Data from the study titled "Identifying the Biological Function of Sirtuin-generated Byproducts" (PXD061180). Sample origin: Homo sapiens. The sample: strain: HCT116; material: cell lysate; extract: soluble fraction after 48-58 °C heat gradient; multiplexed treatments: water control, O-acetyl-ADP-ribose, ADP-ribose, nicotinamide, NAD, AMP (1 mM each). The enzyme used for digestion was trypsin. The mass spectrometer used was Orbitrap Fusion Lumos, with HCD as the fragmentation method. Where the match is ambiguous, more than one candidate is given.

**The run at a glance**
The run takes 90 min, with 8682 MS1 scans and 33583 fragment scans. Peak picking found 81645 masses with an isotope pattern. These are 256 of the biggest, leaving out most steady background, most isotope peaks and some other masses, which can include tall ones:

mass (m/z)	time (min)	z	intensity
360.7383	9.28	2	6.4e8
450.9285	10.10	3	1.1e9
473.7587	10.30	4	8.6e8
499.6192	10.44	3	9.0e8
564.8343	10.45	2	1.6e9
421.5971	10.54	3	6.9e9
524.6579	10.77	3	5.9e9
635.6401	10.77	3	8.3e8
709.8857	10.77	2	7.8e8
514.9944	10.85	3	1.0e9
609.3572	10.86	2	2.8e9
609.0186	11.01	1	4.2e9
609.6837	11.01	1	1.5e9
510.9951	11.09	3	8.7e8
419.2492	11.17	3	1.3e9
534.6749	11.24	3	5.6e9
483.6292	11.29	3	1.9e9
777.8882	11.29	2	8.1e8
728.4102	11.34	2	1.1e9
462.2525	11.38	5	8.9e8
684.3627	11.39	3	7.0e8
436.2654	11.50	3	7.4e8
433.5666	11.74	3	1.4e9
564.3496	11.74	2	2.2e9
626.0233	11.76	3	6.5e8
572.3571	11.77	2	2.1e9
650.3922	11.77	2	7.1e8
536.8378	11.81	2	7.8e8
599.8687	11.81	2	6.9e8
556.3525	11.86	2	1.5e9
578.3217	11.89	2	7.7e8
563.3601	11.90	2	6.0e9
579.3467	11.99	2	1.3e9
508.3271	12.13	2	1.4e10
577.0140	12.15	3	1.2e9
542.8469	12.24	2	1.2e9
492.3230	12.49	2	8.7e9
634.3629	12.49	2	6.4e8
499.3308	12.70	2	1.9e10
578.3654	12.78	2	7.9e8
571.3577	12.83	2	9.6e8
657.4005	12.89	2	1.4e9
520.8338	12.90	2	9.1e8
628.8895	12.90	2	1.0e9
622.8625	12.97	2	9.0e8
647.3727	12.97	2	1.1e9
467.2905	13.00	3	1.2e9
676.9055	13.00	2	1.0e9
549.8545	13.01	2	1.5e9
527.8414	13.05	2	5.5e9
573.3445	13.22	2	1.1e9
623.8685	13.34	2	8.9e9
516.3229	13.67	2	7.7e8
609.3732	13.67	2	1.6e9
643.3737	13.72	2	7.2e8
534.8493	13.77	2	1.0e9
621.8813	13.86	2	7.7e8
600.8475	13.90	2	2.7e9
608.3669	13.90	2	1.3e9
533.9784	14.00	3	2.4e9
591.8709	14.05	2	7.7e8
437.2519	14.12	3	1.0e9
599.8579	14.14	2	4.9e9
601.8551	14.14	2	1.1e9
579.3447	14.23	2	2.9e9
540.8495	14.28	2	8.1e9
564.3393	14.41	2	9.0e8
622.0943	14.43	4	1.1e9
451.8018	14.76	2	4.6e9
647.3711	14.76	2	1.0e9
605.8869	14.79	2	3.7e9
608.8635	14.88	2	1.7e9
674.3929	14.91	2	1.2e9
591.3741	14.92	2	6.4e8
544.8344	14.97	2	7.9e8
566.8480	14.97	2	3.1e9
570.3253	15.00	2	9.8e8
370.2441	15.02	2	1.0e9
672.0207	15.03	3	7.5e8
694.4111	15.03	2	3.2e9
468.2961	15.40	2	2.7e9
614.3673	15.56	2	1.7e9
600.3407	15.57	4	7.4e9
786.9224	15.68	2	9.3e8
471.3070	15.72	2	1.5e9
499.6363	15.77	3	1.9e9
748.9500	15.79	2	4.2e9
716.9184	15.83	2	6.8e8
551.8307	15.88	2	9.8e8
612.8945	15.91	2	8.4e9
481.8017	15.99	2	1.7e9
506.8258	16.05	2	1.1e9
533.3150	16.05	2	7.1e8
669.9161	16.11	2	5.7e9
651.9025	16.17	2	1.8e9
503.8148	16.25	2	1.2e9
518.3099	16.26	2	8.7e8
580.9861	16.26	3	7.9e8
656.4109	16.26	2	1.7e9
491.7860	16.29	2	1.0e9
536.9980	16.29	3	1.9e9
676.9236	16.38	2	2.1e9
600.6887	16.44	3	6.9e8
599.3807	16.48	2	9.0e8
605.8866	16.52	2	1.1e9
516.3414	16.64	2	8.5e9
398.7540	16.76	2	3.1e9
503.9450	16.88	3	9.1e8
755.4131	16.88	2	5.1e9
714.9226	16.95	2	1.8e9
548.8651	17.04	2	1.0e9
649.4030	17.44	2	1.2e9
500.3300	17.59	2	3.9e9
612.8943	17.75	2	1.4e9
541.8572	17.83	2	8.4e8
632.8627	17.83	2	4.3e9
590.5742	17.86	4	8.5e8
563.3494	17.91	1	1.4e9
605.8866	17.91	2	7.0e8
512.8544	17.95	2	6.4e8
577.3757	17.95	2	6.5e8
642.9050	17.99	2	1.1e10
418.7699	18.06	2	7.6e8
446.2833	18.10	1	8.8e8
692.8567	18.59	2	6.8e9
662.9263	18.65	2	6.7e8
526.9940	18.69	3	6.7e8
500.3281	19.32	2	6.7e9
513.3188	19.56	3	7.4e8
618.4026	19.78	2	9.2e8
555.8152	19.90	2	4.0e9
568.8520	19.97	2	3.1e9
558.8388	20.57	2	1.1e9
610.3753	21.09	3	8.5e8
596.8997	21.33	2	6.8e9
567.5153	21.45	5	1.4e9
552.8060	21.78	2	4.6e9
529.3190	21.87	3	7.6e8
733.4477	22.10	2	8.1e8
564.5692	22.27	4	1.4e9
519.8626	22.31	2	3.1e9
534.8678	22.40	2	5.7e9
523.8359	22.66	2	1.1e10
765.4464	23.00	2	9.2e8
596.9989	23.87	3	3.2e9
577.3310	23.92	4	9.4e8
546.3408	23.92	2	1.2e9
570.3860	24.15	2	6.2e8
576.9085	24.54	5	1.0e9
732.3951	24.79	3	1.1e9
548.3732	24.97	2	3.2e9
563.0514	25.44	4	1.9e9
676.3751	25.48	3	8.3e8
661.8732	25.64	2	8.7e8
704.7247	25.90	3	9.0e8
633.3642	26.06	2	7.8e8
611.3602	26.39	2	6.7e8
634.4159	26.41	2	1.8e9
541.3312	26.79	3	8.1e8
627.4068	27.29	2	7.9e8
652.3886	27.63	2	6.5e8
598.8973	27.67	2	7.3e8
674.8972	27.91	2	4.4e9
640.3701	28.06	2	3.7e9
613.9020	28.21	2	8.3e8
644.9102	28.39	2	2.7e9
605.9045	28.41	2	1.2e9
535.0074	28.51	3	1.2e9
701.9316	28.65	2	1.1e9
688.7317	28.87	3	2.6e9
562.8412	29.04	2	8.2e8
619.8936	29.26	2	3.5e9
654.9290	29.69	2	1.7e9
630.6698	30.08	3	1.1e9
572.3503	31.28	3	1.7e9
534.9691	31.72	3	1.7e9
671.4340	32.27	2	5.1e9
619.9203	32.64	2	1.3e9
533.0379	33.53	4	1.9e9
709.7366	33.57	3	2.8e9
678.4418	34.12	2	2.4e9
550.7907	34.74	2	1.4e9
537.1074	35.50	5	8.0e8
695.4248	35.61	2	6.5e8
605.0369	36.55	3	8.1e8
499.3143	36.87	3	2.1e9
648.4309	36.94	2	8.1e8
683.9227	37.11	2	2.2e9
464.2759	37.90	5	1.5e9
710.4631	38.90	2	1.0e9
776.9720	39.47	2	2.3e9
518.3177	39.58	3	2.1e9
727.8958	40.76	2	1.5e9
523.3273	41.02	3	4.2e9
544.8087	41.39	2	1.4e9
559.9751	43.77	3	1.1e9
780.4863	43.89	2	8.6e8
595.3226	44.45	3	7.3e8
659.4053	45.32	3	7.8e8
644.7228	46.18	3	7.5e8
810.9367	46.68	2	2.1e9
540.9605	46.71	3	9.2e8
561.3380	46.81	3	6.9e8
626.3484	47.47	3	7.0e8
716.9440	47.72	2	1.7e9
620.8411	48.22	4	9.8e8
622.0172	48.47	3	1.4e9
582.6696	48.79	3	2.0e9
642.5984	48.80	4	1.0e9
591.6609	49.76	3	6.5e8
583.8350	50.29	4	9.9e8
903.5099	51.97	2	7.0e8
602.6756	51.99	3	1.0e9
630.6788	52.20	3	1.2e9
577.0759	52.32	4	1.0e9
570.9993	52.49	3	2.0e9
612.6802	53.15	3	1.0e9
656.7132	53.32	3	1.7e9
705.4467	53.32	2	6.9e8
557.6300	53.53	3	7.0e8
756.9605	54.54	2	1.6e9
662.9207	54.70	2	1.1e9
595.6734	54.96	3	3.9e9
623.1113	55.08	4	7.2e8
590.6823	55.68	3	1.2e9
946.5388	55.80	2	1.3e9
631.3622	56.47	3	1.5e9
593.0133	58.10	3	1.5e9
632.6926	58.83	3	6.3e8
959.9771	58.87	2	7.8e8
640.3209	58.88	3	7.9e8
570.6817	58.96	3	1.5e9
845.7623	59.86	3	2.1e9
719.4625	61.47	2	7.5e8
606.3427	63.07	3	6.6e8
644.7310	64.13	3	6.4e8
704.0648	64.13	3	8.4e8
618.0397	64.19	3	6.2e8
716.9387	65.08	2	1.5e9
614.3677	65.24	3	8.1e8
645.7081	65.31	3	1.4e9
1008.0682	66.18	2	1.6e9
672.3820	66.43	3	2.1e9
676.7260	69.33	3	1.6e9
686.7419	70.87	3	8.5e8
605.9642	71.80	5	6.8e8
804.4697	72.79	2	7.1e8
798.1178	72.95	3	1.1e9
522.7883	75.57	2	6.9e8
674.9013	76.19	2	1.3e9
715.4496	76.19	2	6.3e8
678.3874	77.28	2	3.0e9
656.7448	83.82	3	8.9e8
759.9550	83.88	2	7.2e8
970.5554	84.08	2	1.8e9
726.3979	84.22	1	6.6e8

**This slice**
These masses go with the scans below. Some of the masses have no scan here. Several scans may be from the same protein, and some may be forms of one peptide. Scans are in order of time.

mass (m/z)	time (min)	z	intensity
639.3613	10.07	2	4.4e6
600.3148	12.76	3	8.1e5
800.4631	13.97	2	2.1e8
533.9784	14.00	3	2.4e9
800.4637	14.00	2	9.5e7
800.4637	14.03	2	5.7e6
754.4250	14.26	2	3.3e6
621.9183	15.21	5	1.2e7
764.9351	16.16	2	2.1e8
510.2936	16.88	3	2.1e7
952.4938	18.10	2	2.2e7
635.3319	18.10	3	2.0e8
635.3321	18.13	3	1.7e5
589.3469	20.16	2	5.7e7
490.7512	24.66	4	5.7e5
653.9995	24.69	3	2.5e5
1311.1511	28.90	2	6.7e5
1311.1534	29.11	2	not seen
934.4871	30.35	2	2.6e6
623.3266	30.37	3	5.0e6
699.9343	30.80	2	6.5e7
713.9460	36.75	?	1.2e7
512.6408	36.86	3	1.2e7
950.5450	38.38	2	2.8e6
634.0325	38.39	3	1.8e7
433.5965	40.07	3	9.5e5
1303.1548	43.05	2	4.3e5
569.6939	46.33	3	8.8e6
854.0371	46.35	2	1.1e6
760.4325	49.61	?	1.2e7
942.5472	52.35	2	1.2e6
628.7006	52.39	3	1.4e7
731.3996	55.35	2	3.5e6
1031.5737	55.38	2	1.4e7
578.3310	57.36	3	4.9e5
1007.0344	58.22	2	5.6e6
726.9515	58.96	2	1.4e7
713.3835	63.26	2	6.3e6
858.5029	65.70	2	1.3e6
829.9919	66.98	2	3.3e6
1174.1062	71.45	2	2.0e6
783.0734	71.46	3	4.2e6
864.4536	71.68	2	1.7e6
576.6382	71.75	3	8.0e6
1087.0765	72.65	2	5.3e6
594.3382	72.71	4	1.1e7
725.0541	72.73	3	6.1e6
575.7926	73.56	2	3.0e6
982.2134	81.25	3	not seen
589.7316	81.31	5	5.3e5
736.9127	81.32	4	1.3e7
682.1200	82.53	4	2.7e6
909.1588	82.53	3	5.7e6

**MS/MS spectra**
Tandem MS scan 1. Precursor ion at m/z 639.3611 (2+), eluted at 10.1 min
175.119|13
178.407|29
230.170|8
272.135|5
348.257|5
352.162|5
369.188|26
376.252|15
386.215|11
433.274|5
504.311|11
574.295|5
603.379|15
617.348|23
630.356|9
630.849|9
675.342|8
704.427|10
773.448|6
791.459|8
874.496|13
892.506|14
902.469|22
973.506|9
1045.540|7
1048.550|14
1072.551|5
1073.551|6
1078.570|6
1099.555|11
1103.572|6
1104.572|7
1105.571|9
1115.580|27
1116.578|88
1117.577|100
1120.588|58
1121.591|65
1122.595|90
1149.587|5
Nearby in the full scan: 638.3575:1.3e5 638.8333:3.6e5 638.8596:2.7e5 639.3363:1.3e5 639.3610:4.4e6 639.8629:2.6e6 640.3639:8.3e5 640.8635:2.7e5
Peptide call: (+304.21)-AGAVTSTPNR
How sure: 0.99
Source protein: Protein phosphatase 1H (PPM1H, Q9ULR3)
Explained peaks:
- y3-NH3, 369.188
- y9, 902.469
- b4, 603.379
- b1, 376.252
- b7, 892.506
- b7-H2O, 874.496
- y1, 175.119
- y3, 386.215
- b3, 504.311
- b5, 704.427
- parent-H2O++, 630.356
- parent-NH3++, 630.849
- b6, 791.459
- y6, 675.342
- b6-H2O, 773.448
- y2-NH3, 272.135
- a1, 348.257
- b2, 433.274
- y5, 574.295

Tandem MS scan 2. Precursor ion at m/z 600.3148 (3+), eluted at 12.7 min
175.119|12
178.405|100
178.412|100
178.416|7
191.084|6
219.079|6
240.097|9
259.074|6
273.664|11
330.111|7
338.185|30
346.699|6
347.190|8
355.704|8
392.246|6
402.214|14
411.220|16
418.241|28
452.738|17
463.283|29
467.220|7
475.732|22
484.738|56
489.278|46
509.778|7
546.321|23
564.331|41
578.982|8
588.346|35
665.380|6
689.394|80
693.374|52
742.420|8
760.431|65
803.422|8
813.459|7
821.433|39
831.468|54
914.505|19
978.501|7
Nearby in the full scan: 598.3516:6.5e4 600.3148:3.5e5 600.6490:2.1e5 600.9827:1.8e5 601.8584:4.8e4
Peptide call: (+304.21)-SATEQM(+15.99)AATVAGSVR
How sure: 0.99
Source protein: Enhancer of mRNA-decapping protein 4 (EDC4, Q6P2E9)
Explained peaks:
- y7, 689.394
- y8, 760.431
- y9, 831.468
- b4, 693.374
- y5, 489.278
- b3, 564.331
- b5, 821.433
- y6, 588.346
- b2, 463.283
- y4, 418.241
- b3-H2O, 546.321
- y10-CH4SO, 914.505
- y1, 175.119
- parent-CH4SO+++, 578.982
- b5-H2O, 803.422
- y8-H2O, 742.420
- y9-H2O, 813.459
- y10, 978.501
- b1, 392.246
- internal-M(+15.99)A-CO, 191.084
- a4, 665.380
- internal-M(+15.99)A, 219.079

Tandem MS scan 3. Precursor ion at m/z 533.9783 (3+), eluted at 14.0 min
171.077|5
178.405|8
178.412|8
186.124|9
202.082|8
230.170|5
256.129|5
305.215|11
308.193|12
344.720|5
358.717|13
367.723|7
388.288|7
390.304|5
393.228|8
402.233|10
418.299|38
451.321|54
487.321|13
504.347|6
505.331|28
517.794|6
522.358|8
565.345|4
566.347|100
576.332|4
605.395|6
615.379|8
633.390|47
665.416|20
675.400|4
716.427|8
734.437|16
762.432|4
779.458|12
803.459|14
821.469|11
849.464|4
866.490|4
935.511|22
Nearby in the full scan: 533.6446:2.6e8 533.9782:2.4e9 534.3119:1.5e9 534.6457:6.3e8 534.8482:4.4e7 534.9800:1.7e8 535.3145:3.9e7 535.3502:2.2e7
Peptide call: (+304.21)-LSQTSNVDK(+304.21)
How sure: 0.99
Source protein: Proliferating cell nuclear antigen (PCNA, P12004)
Explained peaks:
- y2, 566.347
- y1, 451.321
- b3, 633.390
- b1, 418.299
- b2, 505.331
- b6, 935.511
- y3, 665.416
- b4, 734.437
- b5-H2O, 803.459
- b2-H2O, 487.321
- y4, 779.458
- b5, 821.469
- whole tag, 305.215
- b4-H2O, 716.427
- b3-H2O, 615.379
- internal-SN, 202.082
- a3, 605.395
- a1, 390.304
- y5, 866.490
- y5-NH3, 849.464
- y4-NH3, 762.432

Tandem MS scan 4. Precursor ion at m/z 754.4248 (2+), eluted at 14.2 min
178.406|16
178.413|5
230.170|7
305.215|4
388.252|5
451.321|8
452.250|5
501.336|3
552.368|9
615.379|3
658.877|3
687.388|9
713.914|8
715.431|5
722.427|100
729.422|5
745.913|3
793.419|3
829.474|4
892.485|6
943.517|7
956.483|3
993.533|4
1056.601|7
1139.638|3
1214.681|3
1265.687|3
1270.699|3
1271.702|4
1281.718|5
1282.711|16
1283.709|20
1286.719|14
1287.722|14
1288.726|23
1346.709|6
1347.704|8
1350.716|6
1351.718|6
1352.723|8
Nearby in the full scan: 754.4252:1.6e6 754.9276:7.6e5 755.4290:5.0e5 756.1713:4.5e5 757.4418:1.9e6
Peptide call: (+304.21)-M(+15.99)LNNYTK(+304.21)
How sure: 0.90
Source protein: Methylsterol monooxygenase 1 (MSMO1, Q15800)
Explained peaks:
- parent-CH4SO++, 722.427
- y2, 552.368
- y1, 451.321
- y5, 943.517
- y6, 1056.601
- b5-CH4SO, 892.485
- y3, 715.431
- b4-CH4SO, 729.422
- b1, 452.250
- y4, 829.474
- whole tag, 305.215
- b6-CH4SO, 993.533
- b3-CH4SO, 615.379
- parent-NH3++, 745.913
- b4, 793.419
- b5, 956.483
- b2-CH4SO, 501.336

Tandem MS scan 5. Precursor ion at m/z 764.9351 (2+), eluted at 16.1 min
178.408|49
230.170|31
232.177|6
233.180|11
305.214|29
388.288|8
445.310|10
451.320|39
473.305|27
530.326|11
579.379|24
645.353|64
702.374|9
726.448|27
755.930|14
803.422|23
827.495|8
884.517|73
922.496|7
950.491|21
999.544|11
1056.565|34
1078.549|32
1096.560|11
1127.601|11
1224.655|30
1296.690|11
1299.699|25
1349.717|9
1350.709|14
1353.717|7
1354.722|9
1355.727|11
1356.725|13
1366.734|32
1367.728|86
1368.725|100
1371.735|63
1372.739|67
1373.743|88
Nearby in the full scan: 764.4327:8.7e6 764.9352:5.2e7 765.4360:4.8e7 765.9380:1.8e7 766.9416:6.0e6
Peptide call: (+304.21)-PAGDGTFQK(+304.21)
How sure: 0.99
Source protein: HLA class I histocompatibility antigen, A alpha chain (HLA-A, P04439) (or a close relative)
Explained peaks:
- y5, 884.517
- b4, 645.353
- y1, 451.320
- y7, 1056.565
- b8, 1078.549
- whole tag, 305.214
- y3, 726.448
- b2, 473.305
- y2, 579.379
- b6, 803.422
- b7, 950.491
- parent-H2O++, 755.930
- y6, 999.544
- b3, 530.326
- y8, 1127.601
- a2, 445.310
- b5, 702.374
- y4, 827.495
- a7, 922.496

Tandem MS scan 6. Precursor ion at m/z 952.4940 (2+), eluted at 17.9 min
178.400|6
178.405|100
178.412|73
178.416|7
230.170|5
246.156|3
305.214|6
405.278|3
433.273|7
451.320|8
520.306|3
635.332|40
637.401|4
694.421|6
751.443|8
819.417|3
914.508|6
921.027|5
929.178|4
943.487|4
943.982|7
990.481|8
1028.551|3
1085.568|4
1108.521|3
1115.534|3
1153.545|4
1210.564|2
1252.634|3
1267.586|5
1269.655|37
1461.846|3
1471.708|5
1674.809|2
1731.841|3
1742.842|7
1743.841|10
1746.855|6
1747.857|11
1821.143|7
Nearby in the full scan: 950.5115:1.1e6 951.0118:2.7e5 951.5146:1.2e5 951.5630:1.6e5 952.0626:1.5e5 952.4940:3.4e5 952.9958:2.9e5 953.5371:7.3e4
Peptide call: (+304.21)-QSDPSGNYGGWK(+304.21)
How sure: 0.99
Source protein: Proteasome subunit alpha type-4 (PSMA4, P25789)
Explained peaks:
- b3, 635.332
- y9, 1269.655
- y1, 451.320
- y4, 751.443
- b7, 990.481
- parent-NH3++, 943.982
- b1, 433.273
- y5, 914.508
- whole tag, 305.214
- y3, 694.421
- y11, 1471.708
- b10, 1267.586
- y7, 1085.568
- b8, 1153.545
- y2, 637.401
- parent-H2O++, 943.487
- a1, 405.278
- y6, 1028.551
- b2, 520.306
- b5, 819.417
- y9-NH3, 1252.634
- b9, 1210.564

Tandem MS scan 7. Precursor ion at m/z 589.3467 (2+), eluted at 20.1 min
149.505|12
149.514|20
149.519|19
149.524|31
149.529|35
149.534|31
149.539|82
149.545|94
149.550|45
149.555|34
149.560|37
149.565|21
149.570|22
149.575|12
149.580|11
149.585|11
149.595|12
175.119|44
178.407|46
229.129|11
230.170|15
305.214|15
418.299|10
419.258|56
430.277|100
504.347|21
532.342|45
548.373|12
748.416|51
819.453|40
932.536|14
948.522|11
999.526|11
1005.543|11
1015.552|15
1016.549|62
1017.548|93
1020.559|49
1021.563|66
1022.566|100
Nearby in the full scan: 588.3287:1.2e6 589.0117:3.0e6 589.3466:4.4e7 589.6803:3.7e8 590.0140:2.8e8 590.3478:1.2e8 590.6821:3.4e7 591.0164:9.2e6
Peptide call: (+304.21)-NLTDAIAR
How sure: 0.99
Source protein: Enhancer of mRNA-decapping protein 4 (EDC4, Q6P2E9)
Explained peaks:
- y4, 430.277
- b1, 419.258
- b4, 748.416
- b2, 532.342
- y1, 175.119
- b5, 819.453
- a2, 504.347
- whole tag, 305.214
- b6, 932.536
- y2-NH3, 229.129

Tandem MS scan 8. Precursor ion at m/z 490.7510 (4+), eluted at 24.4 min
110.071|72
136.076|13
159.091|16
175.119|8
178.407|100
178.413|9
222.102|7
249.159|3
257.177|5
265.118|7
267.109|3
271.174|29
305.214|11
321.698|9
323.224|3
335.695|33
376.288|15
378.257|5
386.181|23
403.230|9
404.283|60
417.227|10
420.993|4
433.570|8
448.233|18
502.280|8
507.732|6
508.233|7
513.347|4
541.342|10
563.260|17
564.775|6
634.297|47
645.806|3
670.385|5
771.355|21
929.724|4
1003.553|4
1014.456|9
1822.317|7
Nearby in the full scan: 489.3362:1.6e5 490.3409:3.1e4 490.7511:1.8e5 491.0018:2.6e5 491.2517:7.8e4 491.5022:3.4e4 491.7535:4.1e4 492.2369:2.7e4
Peptide call: (+304.21)-VHEYLGWHADC(+57.02)IR
How sure: 0.99
Source protein: Glutathione S-transferase theta-2B (GSTT2B, P0CG30) (or a close relative)
Explained peaks:
- H immonium, 110.071
- b1, 404.283
- y5, 634.297
- b3++, 335.695
- b2++, 271.174
- y6++, 386.181
- y6, 771.355
- y3, 448.233
- y4, 563.260
- W immonium, 159.091
- a1, 376.288
- Y immonium, 136.076
- whole tag, 305.214
- b4++, 417.227
- b2, 541.342
- y8, 1014.456
- y1, 175.119
- b6++, 502.280
- y8++ iso1, 508.233
- y8++, 507.732
- b3, 670.385
- b6, 1003.553
- a2, 513.347
- internal-HE, 267.109
- y10++, 645.806

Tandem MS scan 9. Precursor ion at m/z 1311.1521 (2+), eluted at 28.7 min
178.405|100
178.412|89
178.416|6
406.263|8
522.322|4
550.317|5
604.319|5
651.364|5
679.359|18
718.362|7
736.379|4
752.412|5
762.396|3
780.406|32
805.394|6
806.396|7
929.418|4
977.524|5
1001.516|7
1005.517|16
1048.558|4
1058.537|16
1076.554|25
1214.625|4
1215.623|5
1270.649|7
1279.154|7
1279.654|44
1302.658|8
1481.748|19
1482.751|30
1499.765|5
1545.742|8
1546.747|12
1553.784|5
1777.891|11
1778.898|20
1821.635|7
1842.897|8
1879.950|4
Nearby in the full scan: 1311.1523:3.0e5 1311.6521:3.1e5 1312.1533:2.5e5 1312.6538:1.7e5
Peptide call: (+304.21)-TGSETPQAPM(+15.99)SGVGPVSGGPGGFGR(+14.02)
How sure: 0.80
Other possibilities: something unlisted (0.20)
Source protein: Paraspeckle component 1 (PSPC1, Q8WXF1), if the peptide is right
Explained peaks:
- b5, 780.406
- y17-CH4SO iso1, 1482.751
- b8, 1076.554
- y20-CH4SO iso1, 1778.898
- y17-CH4SO, 1481.748
- b4, 679.359
- b7, 1005.517
- y12, 1058.537
- b13-NH3, 1546.747
- y20-CH4SO, 1777.891
- y17, 1545.742
- b1, 406.263
- parent-CH4SO++, 1279.154
- y8, 718.362
- y11, 1001.516
- y9, 805.394
- b13-CH4SO, 1499.765
- a4, 651.364
- y6, 604.319
- a7, 977.524
- a5, 752.412
- b3, 550.317
- y14 iso1, 1215.623
- y14, 1214.625
- a8, 1048.558
- a3, 522.322
- b5-H2O, 762.396

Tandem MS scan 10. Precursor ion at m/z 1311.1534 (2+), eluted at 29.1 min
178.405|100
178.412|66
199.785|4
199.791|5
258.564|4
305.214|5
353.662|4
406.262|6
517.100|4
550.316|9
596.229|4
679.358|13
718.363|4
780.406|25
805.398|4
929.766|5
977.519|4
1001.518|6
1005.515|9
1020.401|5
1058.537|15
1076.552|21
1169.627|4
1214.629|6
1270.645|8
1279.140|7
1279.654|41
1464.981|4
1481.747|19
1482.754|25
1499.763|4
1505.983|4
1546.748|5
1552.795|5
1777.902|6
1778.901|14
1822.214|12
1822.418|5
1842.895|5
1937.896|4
Peptide call: (+304.21)-TGSETPQAPM(+15.99)SGVGPVSGGPGGFGR(+14.02)
How sure: 0.35
Other possibilities: something unlisted (0.65)
Source protein: Paraspeckle component 1 (PSPC1, Q8WXF1), if the peptide is right
Explained peaks:
- y17-CH4SO iso1, 1482.754
- b5, 780.406
- b8, 1076.552
- y17-CH4SO, 1481.747
- y12, 1058.537
- b4, 679.358
- b7, 1005.515
- b3, 550.316
- b1, 406.262
- y14, 1214.629
- y20-CH4SO, 1777.902
- y11, 1001.518
- y18-CH4SO, 1552.795
- b13-NH3, 1546.748
- whole tag, 305.214
- a7, 977.519
- b13-CH4SO, 1499.763
- y9, 805.398
- y8, 718.363

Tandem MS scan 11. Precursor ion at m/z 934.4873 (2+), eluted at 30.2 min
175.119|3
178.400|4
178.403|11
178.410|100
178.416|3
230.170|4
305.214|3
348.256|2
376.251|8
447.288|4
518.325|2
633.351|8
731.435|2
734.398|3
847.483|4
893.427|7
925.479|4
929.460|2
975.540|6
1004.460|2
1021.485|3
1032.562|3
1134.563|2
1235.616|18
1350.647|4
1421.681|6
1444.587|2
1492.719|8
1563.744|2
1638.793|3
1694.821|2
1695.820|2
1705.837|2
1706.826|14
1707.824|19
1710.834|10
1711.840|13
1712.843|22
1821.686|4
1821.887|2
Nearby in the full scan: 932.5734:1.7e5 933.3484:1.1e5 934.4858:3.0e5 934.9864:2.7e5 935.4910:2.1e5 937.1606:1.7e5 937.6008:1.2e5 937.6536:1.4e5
Peptide call: (+304.21)-AAADTLQGPMQAAYR
How sure: 0.99
Source protein: Enhancer of mRNA-decapping protein 4 (EDC4, Q6P2E9)
Explained peaks:
- y11, 1235.616
- y14, 1492.719
- b1, 376.251
- b4, 633.351
- y8, 893.427
- y13, 1421.681
- b7, 975.540
- parent-H2O++, 925.479
- y12, 1350.647
- b2, 447.288
- b6, 847.483
- y1, 175.119
- b5, 734.398
- b8, 1032.562
- whole tag, 305.214
- y9, 1021.485
- b3, 518.325
- y10, 1134.563
- a1, 348.256
- y9-NH3, 1004.460

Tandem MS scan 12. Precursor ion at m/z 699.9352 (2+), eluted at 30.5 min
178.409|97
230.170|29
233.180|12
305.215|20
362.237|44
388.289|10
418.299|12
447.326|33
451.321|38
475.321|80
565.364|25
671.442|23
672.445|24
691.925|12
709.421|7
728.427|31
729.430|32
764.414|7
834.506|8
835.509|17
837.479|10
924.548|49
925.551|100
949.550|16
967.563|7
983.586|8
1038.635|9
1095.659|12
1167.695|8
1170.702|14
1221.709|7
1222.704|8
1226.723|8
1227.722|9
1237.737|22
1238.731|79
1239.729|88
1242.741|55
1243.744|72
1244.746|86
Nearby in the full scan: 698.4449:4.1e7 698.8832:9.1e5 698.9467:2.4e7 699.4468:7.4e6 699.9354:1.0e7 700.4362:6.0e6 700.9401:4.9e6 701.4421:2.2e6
Peptide call: (+304.21)-GLPVYNK(+304.21)
How sure: 0.99
Source protein: DET1- and DDB1-associated protein 1 (DDA1, Q9BW61)
Explained peaks:
- b2, 475.321
- y5, 924.548
- b1, 362.237
- y1, 451.321
- a2, 447.326
- y3, 728.427
- y2, 565.364
- b4, 671.442
- whole tag, 305.215
- b5, 834.506

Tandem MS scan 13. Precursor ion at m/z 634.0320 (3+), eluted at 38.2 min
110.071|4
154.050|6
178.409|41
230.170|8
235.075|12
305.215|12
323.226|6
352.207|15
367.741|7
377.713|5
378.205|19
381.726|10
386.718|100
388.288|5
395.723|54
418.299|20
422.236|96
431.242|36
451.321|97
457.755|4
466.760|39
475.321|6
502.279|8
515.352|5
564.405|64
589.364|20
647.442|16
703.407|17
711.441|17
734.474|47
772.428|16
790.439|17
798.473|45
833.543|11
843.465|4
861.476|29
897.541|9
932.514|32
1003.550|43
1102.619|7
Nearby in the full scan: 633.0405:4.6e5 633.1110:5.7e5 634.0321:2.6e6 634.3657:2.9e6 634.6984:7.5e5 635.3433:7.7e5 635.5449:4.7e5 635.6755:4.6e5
Peptide call: (+304.21)-IGNNSAAAVSM(+15.99)LK(+304.21)
How sure: 0.99
Source protein: Proteasome subunit alpha type-4 (PSMA4, P25789)
Explained peaks:
- y1, 451.321
- y2, 564.405
- y4-CH4SO, 734.474
- y4, 798.473
- b8, 1003.550
- b7, 932.514
- b6, 861.476
- b1, 418.299
- b3, 589.364
- b5, 790.439
- y3, 711.441
- b4, 703.407
- y3-CH4SO, 647.442
- b5-H2O, 772.428
- internal-SM(+15.99), 235.075
- whole tag, 305.215
- y5-CH4SO, 833.543
- y5, 897.541
- b9, 1102.619
- b2, 475.321
- b6-H2O, 843.465

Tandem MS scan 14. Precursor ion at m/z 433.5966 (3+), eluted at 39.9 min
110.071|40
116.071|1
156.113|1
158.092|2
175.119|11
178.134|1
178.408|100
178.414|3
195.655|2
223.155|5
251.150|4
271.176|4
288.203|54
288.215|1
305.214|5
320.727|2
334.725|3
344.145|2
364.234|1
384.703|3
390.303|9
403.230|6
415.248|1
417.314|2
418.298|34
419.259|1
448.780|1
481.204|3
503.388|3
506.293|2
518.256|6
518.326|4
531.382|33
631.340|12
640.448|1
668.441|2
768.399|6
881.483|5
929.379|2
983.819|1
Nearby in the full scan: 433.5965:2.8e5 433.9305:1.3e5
Peptide call: (+304.21)-ILHIDDIR
How sure: 0.99
Source protein: Protein DBF4 homolog A (DBF4, Q9UBU7)
Explained peaks:
- y2, 288.203
- H immonium, 110.071
- b1, 418.298
- b2, 531.382
- y5, 631.340
- y1, 175.119
- a1, 390.303
- y4, 518.256
- y6, 768.399
- y3, 403.230
- internal-LH-CO, 223.155
- whole tag, 305.214
- y7, 881.483
- y2-NH3, 271.176
- internal-LH, 251.150
- a2, 503.388
- b3++, 334.725
- internal-HIDD, 481.204
- y6++, 384.703
- y1-NH3, 158.092
- internal-IDD, 344.145
- b6++, 506.293
- b3, 668.441
- a3, 640.448
- b5++, 448.780
- internal-LHI, 364.234

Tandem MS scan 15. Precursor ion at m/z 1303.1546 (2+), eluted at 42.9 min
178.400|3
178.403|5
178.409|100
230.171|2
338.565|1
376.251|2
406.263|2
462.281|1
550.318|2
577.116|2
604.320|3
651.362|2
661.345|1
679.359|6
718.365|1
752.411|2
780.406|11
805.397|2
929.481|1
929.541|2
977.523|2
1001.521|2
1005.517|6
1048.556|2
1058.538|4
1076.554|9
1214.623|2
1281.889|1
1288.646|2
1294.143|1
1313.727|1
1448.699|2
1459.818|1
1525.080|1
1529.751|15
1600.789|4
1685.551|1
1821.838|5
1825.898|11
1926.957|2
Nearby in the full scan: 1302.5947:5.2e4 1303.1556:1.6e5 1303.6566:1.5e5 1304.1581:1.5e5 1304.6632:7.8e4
Peptide call: (+304.21)-TGSETPQAPMSGVGPVSGGPGGFGR(+14.02)
How sure: 0.80
Other possibilities: something unlisted (0.20)
Source protein: Paraspeckle component 1 (PSPC1, Q8WXF1), if the peptide is right
Explained peaks:
- y17, 1529.751
- b5, 780.406
- y20, 1825.898
- b8, 1076.554
- b4, 679.359
- b7, 1005.517
- y12, 1058.538
- y18, 1600.789
- y6, 604.320
- y11, 1001.521
- y21, 1926.957
- y9, 805.397
- b1, 406.263
- y14, 1214.623
- b12, 1448.699
- a5, 752.411
- a8, 1048.556
- a4, 651.362
- a7, 977.523
- b3, 550.318
- parent-H2O++, 1294.143
- y8, 718.365
- y7, 661.345

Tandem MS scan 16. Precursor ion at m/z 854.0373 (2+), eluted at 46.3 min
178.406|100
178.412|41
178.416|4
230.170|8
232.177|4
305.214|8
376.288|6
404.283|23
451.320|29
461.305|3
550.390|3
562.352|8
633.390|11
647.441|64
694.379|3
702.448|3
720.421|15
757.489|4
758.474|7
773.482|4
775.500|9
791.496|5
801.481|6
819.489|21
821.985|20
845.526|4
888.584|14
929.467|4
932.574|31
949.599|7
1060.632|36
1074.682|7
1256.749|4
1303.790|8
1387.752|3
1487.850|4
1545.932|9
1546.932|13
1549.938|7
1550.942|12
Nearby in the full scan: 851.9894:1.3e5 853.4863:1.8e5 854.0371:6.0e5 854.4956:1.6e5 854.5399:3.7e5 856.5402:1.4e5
Peptide call: (+304.21)-VGTASVLQPVK(+304.21)
How sure: 0.99
Source protein: Transcriptional regulator QRICH1 (QRICH1, Q2TAL8)
Explained peaks:
- y3, 647.441
- b8, 1060.632
- b7, 932.574
- y1, 451.320
- b1, 404.283
- b6, 819.489
- b5, 720.421
- y5, 888.584
- b4, 633.390
- y4, 775.500
- whole tag, 305.214
- b3, 562.352
- y10, 1303.790
- y4-NH3, 758.474
- y7, 1074.682
- a1, 376.288
- b6-H2O, 801.481
- a6, 791.496
- y4-H2O, 757.489
- parent-NH3++, 845.526
- b10, 1256.749
- b2, 461.305
- y2, 550.390

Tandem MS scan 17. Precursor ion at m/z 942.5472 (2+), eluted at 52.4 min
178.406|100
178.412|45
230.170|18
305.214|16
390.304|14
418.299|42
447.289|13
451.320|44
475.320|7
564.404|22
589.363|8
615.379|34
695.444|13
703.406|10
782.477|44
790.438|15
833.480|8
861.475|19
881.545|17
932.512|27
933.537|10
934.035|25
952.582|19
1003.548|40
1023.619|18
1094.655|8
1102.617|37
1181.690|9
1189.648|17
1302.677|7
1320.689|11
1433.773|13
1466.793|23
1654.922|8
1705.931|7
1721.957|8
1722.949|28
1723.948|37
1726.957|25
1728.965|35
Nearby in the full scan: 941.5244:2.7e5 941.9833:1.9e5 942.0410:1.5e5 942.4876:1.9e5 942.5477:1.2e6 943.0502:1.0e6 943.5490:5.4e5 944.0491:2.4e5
Against scan 13, this peptide measures about 15.99 Da lighter. The peaks in common include that scan's b4, b5, b6, b7, b8, b9, y1 and y2. Shifted by that mass: scan 13's y3 to 695.444, y4 to 782.477, y5 to 881.545.
Peptide call: (+304.21)-IGNNSAAAVSMLK(+304.21)
How sure: 0.99
Source protein: Proteasome subunit alpha type-4 (PSMA4, P25789)
Explained peaks:
- y1, 451.320
- y4, 782.477
- b1, 418.299
- b8, 1003.548
- b9, 1102.617
- b7, 932.512
- parent-NH3++, 934.035
- y12, 1466.793
- y2, 564.404
- y6, 952.582
- b6, 861.475
- y7, 1023.619
- y5, 881.545
- b10, 1189.648
- whole tag, 305.214
- b5, 790.438
- a1, 390.304
- y3, 695.444
- b12, 1433.773
- b11, 1320.689
- parent-H2O++, 933.537
- b4, 703.406
- y9, 1181.690
- b3, 589.363
- y8, 1094.655
- a6, 833.480
- b2, 475.320
- b11-H2O, 1302.677

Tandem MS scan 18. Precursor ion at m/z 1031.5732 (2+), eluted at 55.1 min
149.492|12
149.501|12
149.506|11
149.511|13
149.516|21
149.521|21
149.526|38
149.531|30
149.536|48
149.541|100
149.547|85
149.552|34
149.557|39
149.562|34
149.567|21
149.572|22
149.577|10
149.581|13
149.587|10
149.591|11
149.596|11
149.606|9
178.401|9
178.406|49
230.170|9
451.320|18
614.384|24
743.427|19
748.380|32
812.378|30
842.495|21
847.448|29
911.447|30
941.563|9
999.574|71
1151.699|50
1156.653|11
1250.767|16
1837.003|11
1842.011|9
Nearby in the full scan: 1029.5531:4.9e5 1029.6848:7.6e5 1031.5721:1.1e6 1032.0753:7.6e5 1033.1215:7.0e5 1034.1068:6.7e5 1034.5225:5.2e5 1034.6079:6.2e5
Peptide call: (+304.21)-SM(+15.99)SADVPLVVEYK(+304.21)
How sure: 0.99
Source protein: Proliferating cell nuclear antigen (PCNA, P12004)
Explained peaks:
- parent-CH4SO++, 999.574
- y7, 1151.699
- b5-CH4SO, 748.380
- b6, 911.447
- b5, 812.378
- b6-CH4SO, 847.448
- y2, 614.384
- y4, 842.495
- y3, 743.427
- y1, 451.320
- y8, 1250.767
- b9-CH4SO, 1156.653
- y5, 941.563

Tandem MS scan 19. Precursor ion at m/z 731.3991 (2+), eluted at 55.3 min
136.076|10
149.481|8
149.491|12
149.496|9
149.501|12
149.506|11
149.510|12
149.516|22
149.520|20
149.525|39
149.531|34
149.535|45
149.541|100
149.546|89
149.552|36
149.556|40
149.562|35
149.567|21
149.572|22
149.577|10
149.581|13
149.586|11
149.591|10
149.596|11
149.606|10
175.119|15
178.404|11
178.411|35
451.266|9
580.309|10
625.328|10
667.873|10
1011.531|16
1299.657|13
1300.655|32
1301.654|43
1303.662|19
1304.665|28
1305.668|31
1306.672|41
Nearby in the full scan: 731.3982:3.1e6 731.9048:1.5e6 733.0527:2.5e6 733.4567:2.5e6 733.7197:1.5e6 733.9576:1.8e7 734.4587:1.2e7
Peptide call: (+304.21)-TISFEEYIR
How sure: 0.60
Other possibilities: something unlisted (0.40)
Source protein: Transcriptional regulator QRICH1 (QRICH1, Q2TAL8), if the peptide is right
Explained peaks:
- b6, 1011.531
- y1, 175.119
- Y immonium, 136.076
- y4, 580.309
- y3, 451.266

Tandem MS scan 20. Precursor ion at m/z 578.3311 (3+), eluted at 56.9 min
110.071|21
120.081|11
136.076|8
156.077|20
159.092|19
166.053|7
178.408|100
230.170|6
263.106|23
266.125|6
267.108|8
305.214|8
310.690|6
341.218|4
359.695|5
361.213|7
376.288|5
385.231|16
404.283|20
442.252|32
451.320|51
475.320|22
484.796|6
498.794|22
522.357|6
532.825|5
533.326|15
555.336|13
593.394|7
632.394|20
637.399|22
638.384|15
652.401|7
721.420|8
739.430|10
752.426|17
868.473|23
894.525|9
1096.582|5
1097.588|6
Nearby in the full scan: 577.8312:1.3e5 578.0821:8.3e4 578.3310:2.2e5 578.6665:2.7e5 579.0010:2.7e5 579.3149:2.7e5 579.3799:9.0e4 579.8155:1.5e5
Peptide call: (+304.21)-VAYTEIDWK(+304.21)
How sure: 0.99
Source protein: Dol-P-Man:Man(5)GlcNAc(2)-PP-Dol alpha-1,3-mannosyltransferase (ALG3, Q92685)
Explained peaks:
- y1, 451.320
- b5, 868.473
- b2, 475.320
- y2, 637.399
- b1, 404.283
- W immonium, 159.092
- y3, 752.426
- b3, 638.384
- b4, 739.430
- b4-H2O, 721.420
- Y immonium, 136.076
- whole tag, 305.214
- b7 iso1, 1097.588
- y2-NH3++, 310.690
- b7, 1096.582
- a1, 376.288

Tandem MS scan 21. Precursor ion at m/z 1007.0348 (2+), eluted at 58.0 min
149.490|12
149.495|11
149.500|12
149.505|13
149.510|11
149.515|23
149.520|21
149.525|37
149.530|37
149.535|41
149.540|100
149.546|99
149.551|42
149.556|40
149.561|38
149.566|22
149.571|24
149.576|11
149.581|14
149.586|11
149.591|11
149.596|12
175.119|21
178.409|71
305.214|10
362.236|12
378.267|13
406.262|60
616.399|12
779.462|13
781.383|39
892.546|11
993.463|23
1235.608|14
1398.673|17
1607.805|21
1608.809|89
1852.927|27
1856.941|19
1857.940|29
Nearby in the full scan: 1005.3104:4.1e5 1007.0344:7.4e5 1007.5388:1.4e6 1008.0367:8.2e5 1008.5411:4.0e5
Peptide call: (+304.21)-TPLYLQPDAYGSLDR
How sure: 0.99
Source protein: RelA-associated inhibitor (PPP1R13L, Q8WUF5)
Explained peaks:
- b1, 406.262
- y7, 781.383
- y9, 993.463
- y1, 175.119
- y14, 1607.805
- b4, 779.462
- a1, 378.267
- b3, 616.399
- b5, 892.546
- whole tag, 305.214

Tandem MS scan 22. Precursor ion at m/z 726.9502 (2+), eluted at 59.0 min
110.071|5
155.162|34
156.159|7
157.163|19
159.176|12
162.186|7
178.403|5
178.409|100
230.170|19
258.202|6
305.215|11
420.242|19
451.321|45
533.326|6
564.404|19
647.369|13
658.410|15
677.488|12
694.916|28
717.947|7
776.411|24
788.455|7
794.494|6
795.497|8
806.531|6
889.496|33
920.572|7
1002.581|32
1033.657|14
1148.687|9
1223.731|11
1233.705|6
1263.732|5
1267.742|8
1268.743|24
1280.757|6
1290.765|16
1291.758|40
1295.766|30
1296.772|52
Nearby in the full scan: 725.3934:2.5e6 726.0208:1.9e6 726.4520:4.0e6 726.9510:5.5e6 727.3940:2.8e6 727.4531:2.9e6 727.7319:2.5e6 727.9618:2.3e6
Peptide call: not identified

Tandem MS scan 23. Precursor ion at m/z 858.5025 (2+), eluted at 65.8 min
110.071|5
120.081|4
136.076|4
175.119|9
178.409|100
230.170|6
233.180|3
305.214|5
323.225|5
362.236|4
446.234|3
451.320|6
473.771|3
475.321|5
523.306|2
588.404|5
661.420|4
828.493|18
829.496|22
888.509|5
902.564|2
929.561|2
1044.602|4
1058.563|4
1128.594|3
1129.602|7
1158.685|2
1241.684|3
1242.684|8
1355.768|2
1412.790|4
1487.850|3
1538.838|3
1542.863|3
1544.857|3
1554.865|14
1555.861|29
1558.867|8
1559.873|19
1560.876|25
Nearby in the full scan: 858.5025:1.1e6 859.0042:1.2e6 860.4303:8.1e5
Peptide call: (+304.21)-GILANDGVLLAAER
How sure: 0.99
Source protein: Proteasome subunit alpha type-4 (PSMA4, P25789)
Explained peaks:
- y8, 828.493
- y1, 175.119
- b2, 475.321
- b6, 888.509
- whole tag, 305.214
- b3, 588.404
- b1, 362.236
- b8, 1044.602
- y12, 1241.684
- y11, 1128.594
- y4, 446.234

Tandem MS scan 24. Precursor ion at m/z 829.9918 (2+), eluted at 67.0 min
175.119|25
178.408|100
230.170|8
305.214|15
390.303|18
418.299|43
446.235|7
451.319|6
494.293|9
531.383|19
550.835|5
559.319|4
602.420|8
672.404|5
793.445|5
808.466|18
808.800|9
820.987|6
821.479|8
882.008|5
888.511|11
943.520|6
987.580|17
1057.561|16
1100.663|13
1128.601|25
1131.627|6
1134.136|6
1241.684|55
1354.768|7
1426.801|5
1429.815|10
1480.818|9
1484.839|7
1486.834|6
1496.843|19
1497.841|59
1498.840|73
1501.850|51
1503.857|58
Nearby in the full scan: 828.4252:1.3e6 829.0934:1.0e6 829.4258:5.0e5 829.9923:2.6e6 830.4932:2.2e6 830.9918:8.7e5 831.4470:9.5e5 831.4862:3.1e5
Compared with scan 23, the neutral mass is about 57.02 Da lighter. Shared peaks include scan 23's y1, y4, y11 and y12. Moved by the same mass: scan 23's b2 to 418.299 (b1 here), b3 to 531.383 (b2 here), b8 to 987.580 (b7 here).
Peptide call: (+304.21)-ILANDGVLLAAER
How sure: 0.99
Source protein: Proteasome subunit alpha type-4 (PSMA4, P25789)
Explained peaks:
- y12, 1241.684
- b1, 418.299
- y11, 1128.601
- y1, 175.119
- b2, 531.383
- a1, 390.303
- b7, 987.580
- y10, 1057.561
- whole tag, 305.214
- b8, 1100.663
- b6, 888.511
- b3, 602.420
- parent-NH3++, 821.479
- y4, 446.235
- y9, 943.520
- parent-H2O++, 820.987
- y6, 672.404
- y5, 559.319

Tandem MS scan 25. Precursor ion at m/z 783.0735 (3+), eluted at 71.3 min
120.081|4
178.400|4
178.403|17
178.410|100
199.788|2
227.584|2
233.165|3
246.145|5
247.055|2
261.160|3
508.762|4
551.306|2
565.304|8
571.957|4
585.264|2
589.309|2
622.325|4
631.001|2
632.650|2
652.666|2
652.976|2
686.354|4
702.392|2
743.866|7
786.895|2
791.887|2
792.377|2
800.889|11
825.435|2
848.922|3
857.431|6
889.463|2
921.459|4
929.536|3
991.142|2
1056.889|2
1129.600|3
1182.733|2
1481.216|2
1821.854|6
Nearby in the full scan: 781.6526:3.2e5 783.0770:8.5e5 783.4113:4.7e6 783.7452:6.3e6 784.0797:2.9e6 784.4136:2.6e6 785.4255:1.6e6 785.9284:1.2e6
Peptide call: (+304.21)-M(+15.99)HIAQDINQDNLQLFLN
How sure: 0.98
Source protein: Protein NDRG3 (NDRG3, Q9UGV2)
Explained peaks:
- b11++, 800.889
- b7++, 565.304
- b10++, 743.866
- b12++, 857.431
- y2, 246.145
- b6++, 508.762
- b13++, 921.459
- b9++, 686.354
- b8++, 622.325
- F immonium, 120.081
- b7, 1129.600
- b12-NH3++, 848.922
- b2, 589.309
- b3, 702.392
- b11-H2O++, 791.887
- b11-NH3++, 792.377

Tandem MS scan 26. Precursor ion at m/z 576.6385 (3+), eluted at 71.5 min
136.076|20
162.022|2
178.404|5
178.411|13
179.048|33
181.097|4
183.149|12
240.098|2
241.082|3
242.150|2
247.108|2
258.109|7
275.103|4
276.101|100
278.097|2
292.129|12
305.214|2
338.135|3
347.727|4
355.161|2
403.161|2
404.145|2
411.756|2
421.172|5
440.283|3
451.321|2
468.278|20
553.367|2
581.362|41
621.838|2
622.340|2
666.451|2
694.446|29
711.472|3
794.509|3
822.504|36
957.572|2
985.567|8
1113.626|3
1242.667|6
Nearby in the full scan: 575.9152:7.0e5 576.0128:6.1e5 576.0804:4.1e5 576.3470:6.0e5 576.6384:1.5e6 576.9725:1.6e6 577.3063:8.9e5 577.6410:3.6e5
Peptide call: (+304.21)-YLLQYQEPIPC(+57.02)
How sure: 0.99
Source protein: Proteasome subunit alpha type-4 (PSMA4, P25789)
Explained peaks:
- y2, 276.101
- b2, 581.362
- b4, 822.504
- y1, 179.048
- b3, 694.446
- b1, 468.278
- Y immonium, 136.076
- internal-QY, 292.129
- b5, 985.567
- internal-QE, 258.109
- b7, 1242.667
- internal-YQE, 421.172
- a1, 440.283
- b6, 1113.626
- a4, 794.509
- a2, 553.367
- internal-LQ, 242.150
- internal-QEP, 355.161
- a3, 666.451
- whole tag, 305.214
- internal-QE-H2O, 240.098
- a5, 957.572
- internal-YQE-H2O, 403.161

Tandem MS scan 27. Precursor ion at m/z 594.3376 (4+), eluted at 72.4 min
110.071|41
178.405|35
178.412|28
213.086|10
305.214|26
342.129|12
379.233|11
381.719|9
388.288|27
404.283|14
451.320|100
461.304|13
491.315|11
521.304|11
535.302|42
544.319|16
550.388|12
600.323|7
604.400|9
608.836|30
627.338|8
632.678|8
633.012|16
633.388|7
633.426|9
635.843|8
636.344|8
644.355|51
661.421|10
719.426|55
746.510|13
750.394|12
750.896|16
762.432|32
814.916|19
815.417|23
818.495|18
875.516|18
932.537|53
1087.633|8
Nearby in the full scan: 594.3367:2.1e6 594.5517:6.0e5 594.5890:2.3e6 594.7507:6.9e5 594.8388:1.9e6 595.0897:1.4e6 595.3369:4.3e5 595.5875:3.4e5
Peptide call: no confident match

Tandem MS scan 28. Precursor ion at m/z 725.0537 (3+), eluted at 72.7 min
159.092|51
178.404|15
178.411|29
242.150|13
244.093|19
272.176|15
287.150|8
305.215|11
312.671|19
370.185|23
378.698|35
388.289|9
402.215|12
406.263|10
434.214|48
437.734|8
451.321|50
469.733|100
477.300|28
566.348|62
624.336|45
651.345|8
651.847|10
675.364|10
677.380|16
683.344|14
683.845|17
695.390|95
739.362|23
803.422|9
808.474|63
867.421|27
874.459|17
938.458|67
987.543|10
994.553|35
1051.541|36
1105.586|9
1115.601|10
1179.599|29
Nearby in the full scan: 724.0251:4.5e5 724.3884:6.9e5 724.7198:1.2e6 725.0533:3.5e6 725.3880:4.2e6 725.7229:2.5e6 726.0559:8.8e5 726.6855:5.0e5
Peptide call: (+304.21)-TAM(+15.99)DQALQWLEDK(+304.21)
How sure: 0.99
Source protein: Glutathione S-transferase theta-2B (GSTT2B, P0CG30) (or a close relative)
Explained peaks:
- y3, 695.390
- b6, 938.458
- y4, 808.474
- y2, 566.348
- W immonium, 159.092
- y1, 451.321
- b3, 624.336
- b7, 1051.541
- y5, 994.553
- b8, 1179.599
- b2, 477.300
- b5, 867.421
- b4, 739.362
- internal-DQ, 244.093
- b6-CH4SO, 874.459
- y3-H2O, 677.380
- internal-LQ, 242.150
- whole tag, 305.215
- b7-CH4SO, 987.543
- b1, 406.263
- b8-CH4SO, 1115.601
- b4-CH4SO, 675.364
- b5-CH4SO, 803.422
- y6-NH3, 1105.586

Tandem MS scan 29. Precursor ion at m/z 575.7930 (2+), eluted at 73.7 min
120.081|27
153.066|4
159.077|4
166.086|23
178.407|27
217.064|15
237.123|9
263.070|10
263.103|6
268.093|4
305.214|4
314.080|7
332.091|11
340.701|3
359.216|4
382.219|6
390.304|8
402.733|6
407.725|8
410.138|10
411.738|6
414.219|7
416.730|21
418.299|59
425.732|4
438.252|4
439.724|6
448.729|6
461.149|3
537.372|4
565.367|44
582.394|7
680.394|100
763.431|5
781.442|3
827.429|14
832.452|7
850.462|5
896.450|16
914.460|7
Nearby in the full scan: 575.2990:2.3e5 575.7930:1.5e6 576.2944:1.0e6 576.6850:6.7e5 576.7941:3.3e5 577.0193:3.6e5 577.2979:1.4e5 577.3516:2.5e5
Peptide call: (+304.21)-LFDM(+15.99)SAF
How sure: 0.99
Source protein: Dystroglycan 1 (DAG1, Q14118)
Explained peaks:
- b3, 680.394
- b1, 418.299
- b2, 565.367
- F immonium, 120.081
- y1, 166.086
- b5-H2O, 896.450
- b4, 827.429
- internal-DM(+15.99), 263.070
- internal-FDM(+15.99), 410.138
- y2, 237.123
- a1, 390.304
- b5, 914.460
- internal-FD, 263.103
- b5-CH4SO, 850.462
- b4-CH4SO, 763.431
- a2, 537.372
- internal-SA, 159.077
- whole tag, 305.214

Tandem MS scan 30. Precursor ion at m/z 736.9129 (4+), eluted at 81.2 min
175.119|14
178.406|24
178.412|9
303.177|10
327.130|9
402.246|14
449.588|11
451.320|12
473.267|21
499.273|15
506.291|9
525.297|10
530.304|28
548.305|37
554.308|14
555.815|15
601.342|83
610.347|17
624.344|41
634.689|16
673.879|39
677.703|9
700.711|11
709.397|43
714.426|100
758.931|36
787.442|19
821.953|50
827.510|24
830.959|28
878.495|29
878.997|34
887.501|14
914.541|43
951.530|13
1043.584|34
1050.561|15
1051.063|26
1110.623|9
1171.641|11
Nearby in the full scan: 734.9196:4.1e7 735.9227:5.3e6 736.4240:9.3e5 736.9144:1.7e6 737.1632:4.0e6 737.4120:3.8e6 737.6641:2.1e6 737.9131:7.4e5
Peptide call: (+304.21)-AEVQHQLHVAVGSLQESILAQVQR
How sure: 0.99
Source protein: Enhancer of mRNA-decapping protein 4 (EDC4, Q6P2E9)
Explained peaks:
- y6, 714.426
- y5, 601.342
- b13-H2O++, 821.953
- y8, 914.541
- b10++, 709.397
- b8++, 624.344
- b9++, 673.879
- b11++, 758.931
- b14-H2O++ iso1, 878.997
- y9, 1043.584
- b14-H2O++, 878.495
- y4, 530.304
- b13++, 830.959
- b17-NH3++, 1051.063
- y7, 827.510
- b10+++, 473.267
- b12++, 787.442
- b15+++, 634.689
- b6++, 499.273
- b17-H2O++, 1050.561
- b7++, 555.815
- b14++, 887.501
- b13+++, 554.308
- y1, 175.119
- y3, 402.246
- b15++, 951.530
- b9+++, 449.588
- y10, 1171.641
- y2, 303.177
- b12+++, 525.297
- b11+++, 506.291
- b7, 1110.623
- b16+++, 677.703

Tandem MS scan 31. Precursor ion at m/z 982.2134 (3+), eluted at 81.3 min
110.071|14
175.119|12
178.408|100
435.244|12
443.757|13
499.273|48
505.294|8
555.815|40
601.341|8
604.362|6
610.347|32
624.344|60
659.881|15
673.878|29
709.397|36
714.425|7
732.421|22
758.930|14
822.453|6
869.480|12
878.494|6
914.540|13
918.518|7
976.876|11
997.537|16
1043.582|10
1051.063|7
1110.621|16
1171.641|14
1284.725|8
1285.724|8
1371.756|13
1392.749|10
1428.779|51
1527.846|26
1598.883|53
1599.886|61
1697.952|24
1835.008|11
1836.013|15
The same neutral mass as scan 30, in a different charge state and at about the same time. Recurring here: scan 30's b10++, b11++, y1, y5, y6, y8, y9 and y10.
Peptide call: (+304.21)-AEVQHQLHVAVGSLQESILAQVQR
How sure: 0.99
Source protein: Enhancer of mRNA-decapping protein 4 (EDC4, Q6P2E9)
Explained peaks:
- y15 iso1, 1599.886
- b8++, 624.344
- y15, 1598.883
- y13, 1428.779
- b6++, 499.273
- b7++, 555.815
- b10++, 709.397
- b9++, 673.878
- y14, 1527.846
- y16, 1697.952
- b4, 732.421
- b7, 1110.621
- b6, 997.537
- y17 iso1, 1836.013
- y10, 1171.641
- b11++, 758.930
- H immonium, 110.071
- y12, 1371.756
- y8, 914.540
- b5, 869.480
- b5++, 435.244
- y1, 175.119
- y17, 1835.008
- y9, 1043.582
- y5, 601.341
- b2, 505.294
- y11 iso1, 1285.724
- y11, 1284.725
- y6, 714.425
- b3, 604.362
- b14-H2O++, 878.494

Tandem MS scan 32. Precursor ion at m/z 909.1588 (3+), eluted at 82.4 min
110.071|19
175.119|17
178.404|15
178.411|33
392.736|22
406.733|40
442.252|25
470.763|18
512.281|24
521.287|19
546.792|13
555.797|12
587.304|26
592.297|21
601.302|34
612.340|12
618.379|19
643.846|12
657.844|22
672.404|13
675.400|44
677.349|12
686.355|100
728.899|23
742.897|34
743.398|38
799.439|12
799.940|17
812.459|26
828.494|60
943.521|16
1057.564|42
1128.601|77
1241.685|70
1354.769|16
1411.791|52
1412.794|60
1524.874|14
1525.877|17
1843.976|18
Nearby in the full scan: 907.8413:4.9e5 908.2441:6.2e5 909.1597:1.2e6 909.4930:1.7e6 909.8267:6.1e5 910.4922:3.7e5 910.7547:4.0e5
Relative to scan 23, the neutral mass is about 1009.46 Da heavier. Recurring here: scan 23's y1, y8, y11 and y12.
Peptide call: (+304.21)-EAIGHAGTC(+57.02)LGILANDGVLLAAER
How sure: 0.99
Source protein: Proteasome subunit alpha type-4 (PSMA4, P25789)
Explained peaks:
- b11++, 686.355
- y11, 1128.601
- y12, 1241.685
- y8, 828.494
- y14 iso1, 1412.794
- y14, 1411.791
- b4, 675.400
- y10, 1057.564
- b5++, 406.733
- b12++ iso1, 743.398
- b12++, 742.897
- b9++, 601.302
- b5, 812.459
- b6++, 442.252
- b8-H2O++, 512.281
- b10++, 657.844
- b9-H2O++, 592.297
- b8++, 521.287
- H immonium, 110.071
- b3, 618.379
- b7++, 470.763
- y1, 175.119
- y15 iso1, 1525.877
- b13++ iso1, 799.940
- y13, 1354.769
- y9, 943.521
- y15, 1524.874
- y6, 672.404
- y12-H2O++, 612.340
- b11-H2O++, 677.349
- y11-H2O++, 555.797
- b13++, 799.439

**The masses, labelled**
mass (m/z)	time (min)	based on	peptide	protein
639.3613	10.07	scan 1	(+304.21)-AGAVTSTPNR	PPM1H
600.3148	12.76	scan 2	(+304.21)-SATEQM(+15.99)AATVAGSVR	EDC4
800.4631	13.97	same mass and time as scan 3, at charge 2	(+304.21)-LSQTSNVDK(+304.21)	PCNA
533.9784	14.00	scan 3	(+304.21)-LSQTSNVDK(+304.21)	PCNA
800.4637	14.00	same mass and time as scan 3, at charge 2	(+304.21)-LSQTSNVDK(+304.21)	PCNA
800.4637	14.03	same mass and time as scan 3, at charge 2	(+304.21)-LSQTSNVDK(+304.21)	PCNA
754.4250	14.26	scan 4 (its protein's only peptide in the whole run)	(+304.21)-M(+15.99)LNNYTK(+304.21)	MSMO1 (rests on one peptide)
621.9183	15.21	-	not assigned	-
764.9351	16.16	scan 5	(+304.21)-PAGDGTFQK(+304.21)	HLA-A (or a close relative)
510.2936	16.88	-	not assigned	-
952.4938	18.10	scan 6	(+304.21)-QSDPSGNYGGWK(+304.21)	PSMA4
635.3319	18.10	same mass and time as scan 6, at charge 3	(+304.21)-QSDPSGNYGGWK(+304.21)	PSMA4
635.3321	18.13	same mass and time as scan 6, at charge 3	(+304.21)-QSDPSGNYGGWK(+304.21)	PSMA4
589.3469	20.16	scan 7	(+304.21)-NLTDAIAR	EDC4
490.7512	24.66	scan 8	(+304.21)-VHEYLGWHADC(+57.02)IR	GSTT2B (or a close relative)
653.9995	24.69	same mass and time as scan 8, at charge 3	(+304.21)-VHEYLGWHADC(+57.02)IR	GSTT2B (or a close relative)
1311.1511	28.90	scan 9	(+304.21)-TGSETPQAPM(+15.99)SGVGPVSGGPGGFGR(+14.02) (uncertain)	PSPC1, if the peptide is right
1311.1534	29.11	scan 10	(+304.21)-TGSETPQAPM(+15.99)SGVGPVSGGPGGFGR(+14.02) (only a guess)	PSPC1, if the peptide is right
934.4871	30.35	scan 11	(+304.21)-AAADTLQGPMQAAYR	EDC4
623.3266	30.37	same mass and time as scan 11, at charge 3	(+304.21)-AAADTLQGPMQAAYR	EDC4
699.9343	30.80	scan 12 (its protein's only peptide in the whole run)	(+304.21)-GLPVYNK(+304.21)	DDA1 (rests on one peptide)
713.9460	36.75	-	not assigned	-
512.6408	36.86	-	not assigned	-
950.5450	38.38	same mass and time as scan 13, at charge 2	(+304.21)-IGNNSAAAVSM(+15.99)LK(+304.21)	PSMA4
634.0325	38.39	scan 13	(+304.21)-IGNNSAAAVSM(+15.99)LK(+304.21)	PSMA4
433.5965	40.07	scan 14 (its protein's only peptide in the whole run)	(+304.21)-ILHIDDIR	DBF4 (rests on one peptide)
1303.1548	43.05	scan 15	(+304.21)-TGSETPQAPMSGVGPVSGGPGGFGR(+14.02) (uncertain)	PSPC1, if the peptide is right
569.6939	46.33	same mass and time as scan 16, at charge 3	(+304.21)-VGTASVLQPVK(+304.21)	QRICH1
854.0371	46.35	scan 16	(+304.21)-VGTASVLQPVK(+304.21)	QRICH1
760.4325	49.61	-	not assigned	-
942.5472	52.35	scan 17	(+304.21)-IGNNSAAAVSMLK(+304.21)	PSMA4
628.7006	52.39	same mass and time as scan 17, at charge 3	(+304.21)-IGNNSAAAVSMLK(+304.21)	PSMA4
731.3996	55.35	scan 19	(+304.21)-TISFEEYIR (uncertain)	QRICH1, if the peptide is right
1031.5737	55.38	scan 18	(+304.21)-SM(+15.99)SADVPLVVEYK(+304.21)	PCNA
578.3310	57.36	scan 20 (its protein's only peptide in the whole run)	(+304.21)-VAYTEIDWK(+304.21)	ALG3 (rests on one peptide)
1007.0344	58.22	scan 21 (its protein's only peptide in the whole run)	(+304.21)-TPLYLQPDAYGSLDR	PPP1R13L (rests on one peptide)
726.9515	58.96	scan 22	not assigned	-
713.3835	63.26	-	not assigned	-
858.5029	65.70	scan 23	(+304.21)-GILANDGVLLAAER	PSMA4
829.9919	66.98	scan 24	(+304.21)-ILANDGVLLAAER	PSMA4
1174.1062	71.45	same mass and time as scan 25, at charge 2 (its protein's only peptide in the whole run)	(+304.21)-M(+15.99)HIAQDINQDNLQLFLN	NDRG3 (rests on one peptide)
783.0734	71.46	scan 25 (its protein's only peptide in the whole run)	(+304.21)-M(+15.99)HIAQDINQDNLQLFLN	NDRG3 (rests on one peptide)
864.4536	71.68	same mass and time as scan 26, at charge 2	(+304.21)-YLLQYQEPIPC(+57.02)	PSMA4
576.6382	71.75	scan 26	(+304.21)-YLLQYQEPIPC(+57.02)	PSMA4
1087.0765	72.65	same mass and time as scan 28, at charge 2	(+304.21)-TAM(+15.99)DQALQWLEDK(+304.21)	GSTT2B (or a close relative)
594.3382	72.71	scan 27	not assigned	-
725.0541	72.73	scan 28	(+304.21)-TAM(+15.99)DQALQWLEDK(+304.21)	GSTT2B (or a close relative)
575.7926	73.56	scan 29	(+304.21)-LFDM(+15.99)SAF	DAG1
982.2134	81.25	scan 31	(+304.21)-AEVQHQLHVAVGSLQESILAQVQR	EDC4
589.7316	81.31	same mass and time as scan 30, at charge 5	(+304.21)-AEVQHQLHVAVGSLQESILAQVQR	EDC4
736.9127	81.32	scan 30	(+304.21)-AEVQHQLHVAVGSLQESILAQVQR	EDC4
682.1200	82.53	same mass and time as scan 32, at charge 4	(+304.21)-EAIGHAGTC(+57.02)LGILANDGVLLAAER	PSMA4
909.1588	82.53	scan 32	(+304.21)-EAIGHAGTC(+57.02)LGILANDGVLLAAER	PSMA4

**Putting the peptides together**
- Scans 2, 7, 11, 30 and 31: 4 peptides of Enhancer of mRNA-decapping protein 4 (EDC4, Q6P2E9). These scans cover residues 1093-1115 and 1183-1221 of its 1401 residues.
- Scans 3 and 18: 2 peptides of Proliferating cell nuclear antigen (PCNA, P12004). These scans cover residues 182-190 and 228-240 of its 261 residues.
- Scans 6, 13, 17, 23, 24, 26 and 32: 6 peptides of Proteasome subunit alpha type-4 (PSMA4, P25789). These scans cover residues 26-49, 97-107, 149-160 and 164-176 of its 261 residues.
- Scans 8 and 28: 2 peptides of Glutathione S-transferase theta-2B (GSTT2B, P0CG30). These scans cover residues 95-107 and 137-149 of its 244 residues. Each could also come from a close relative.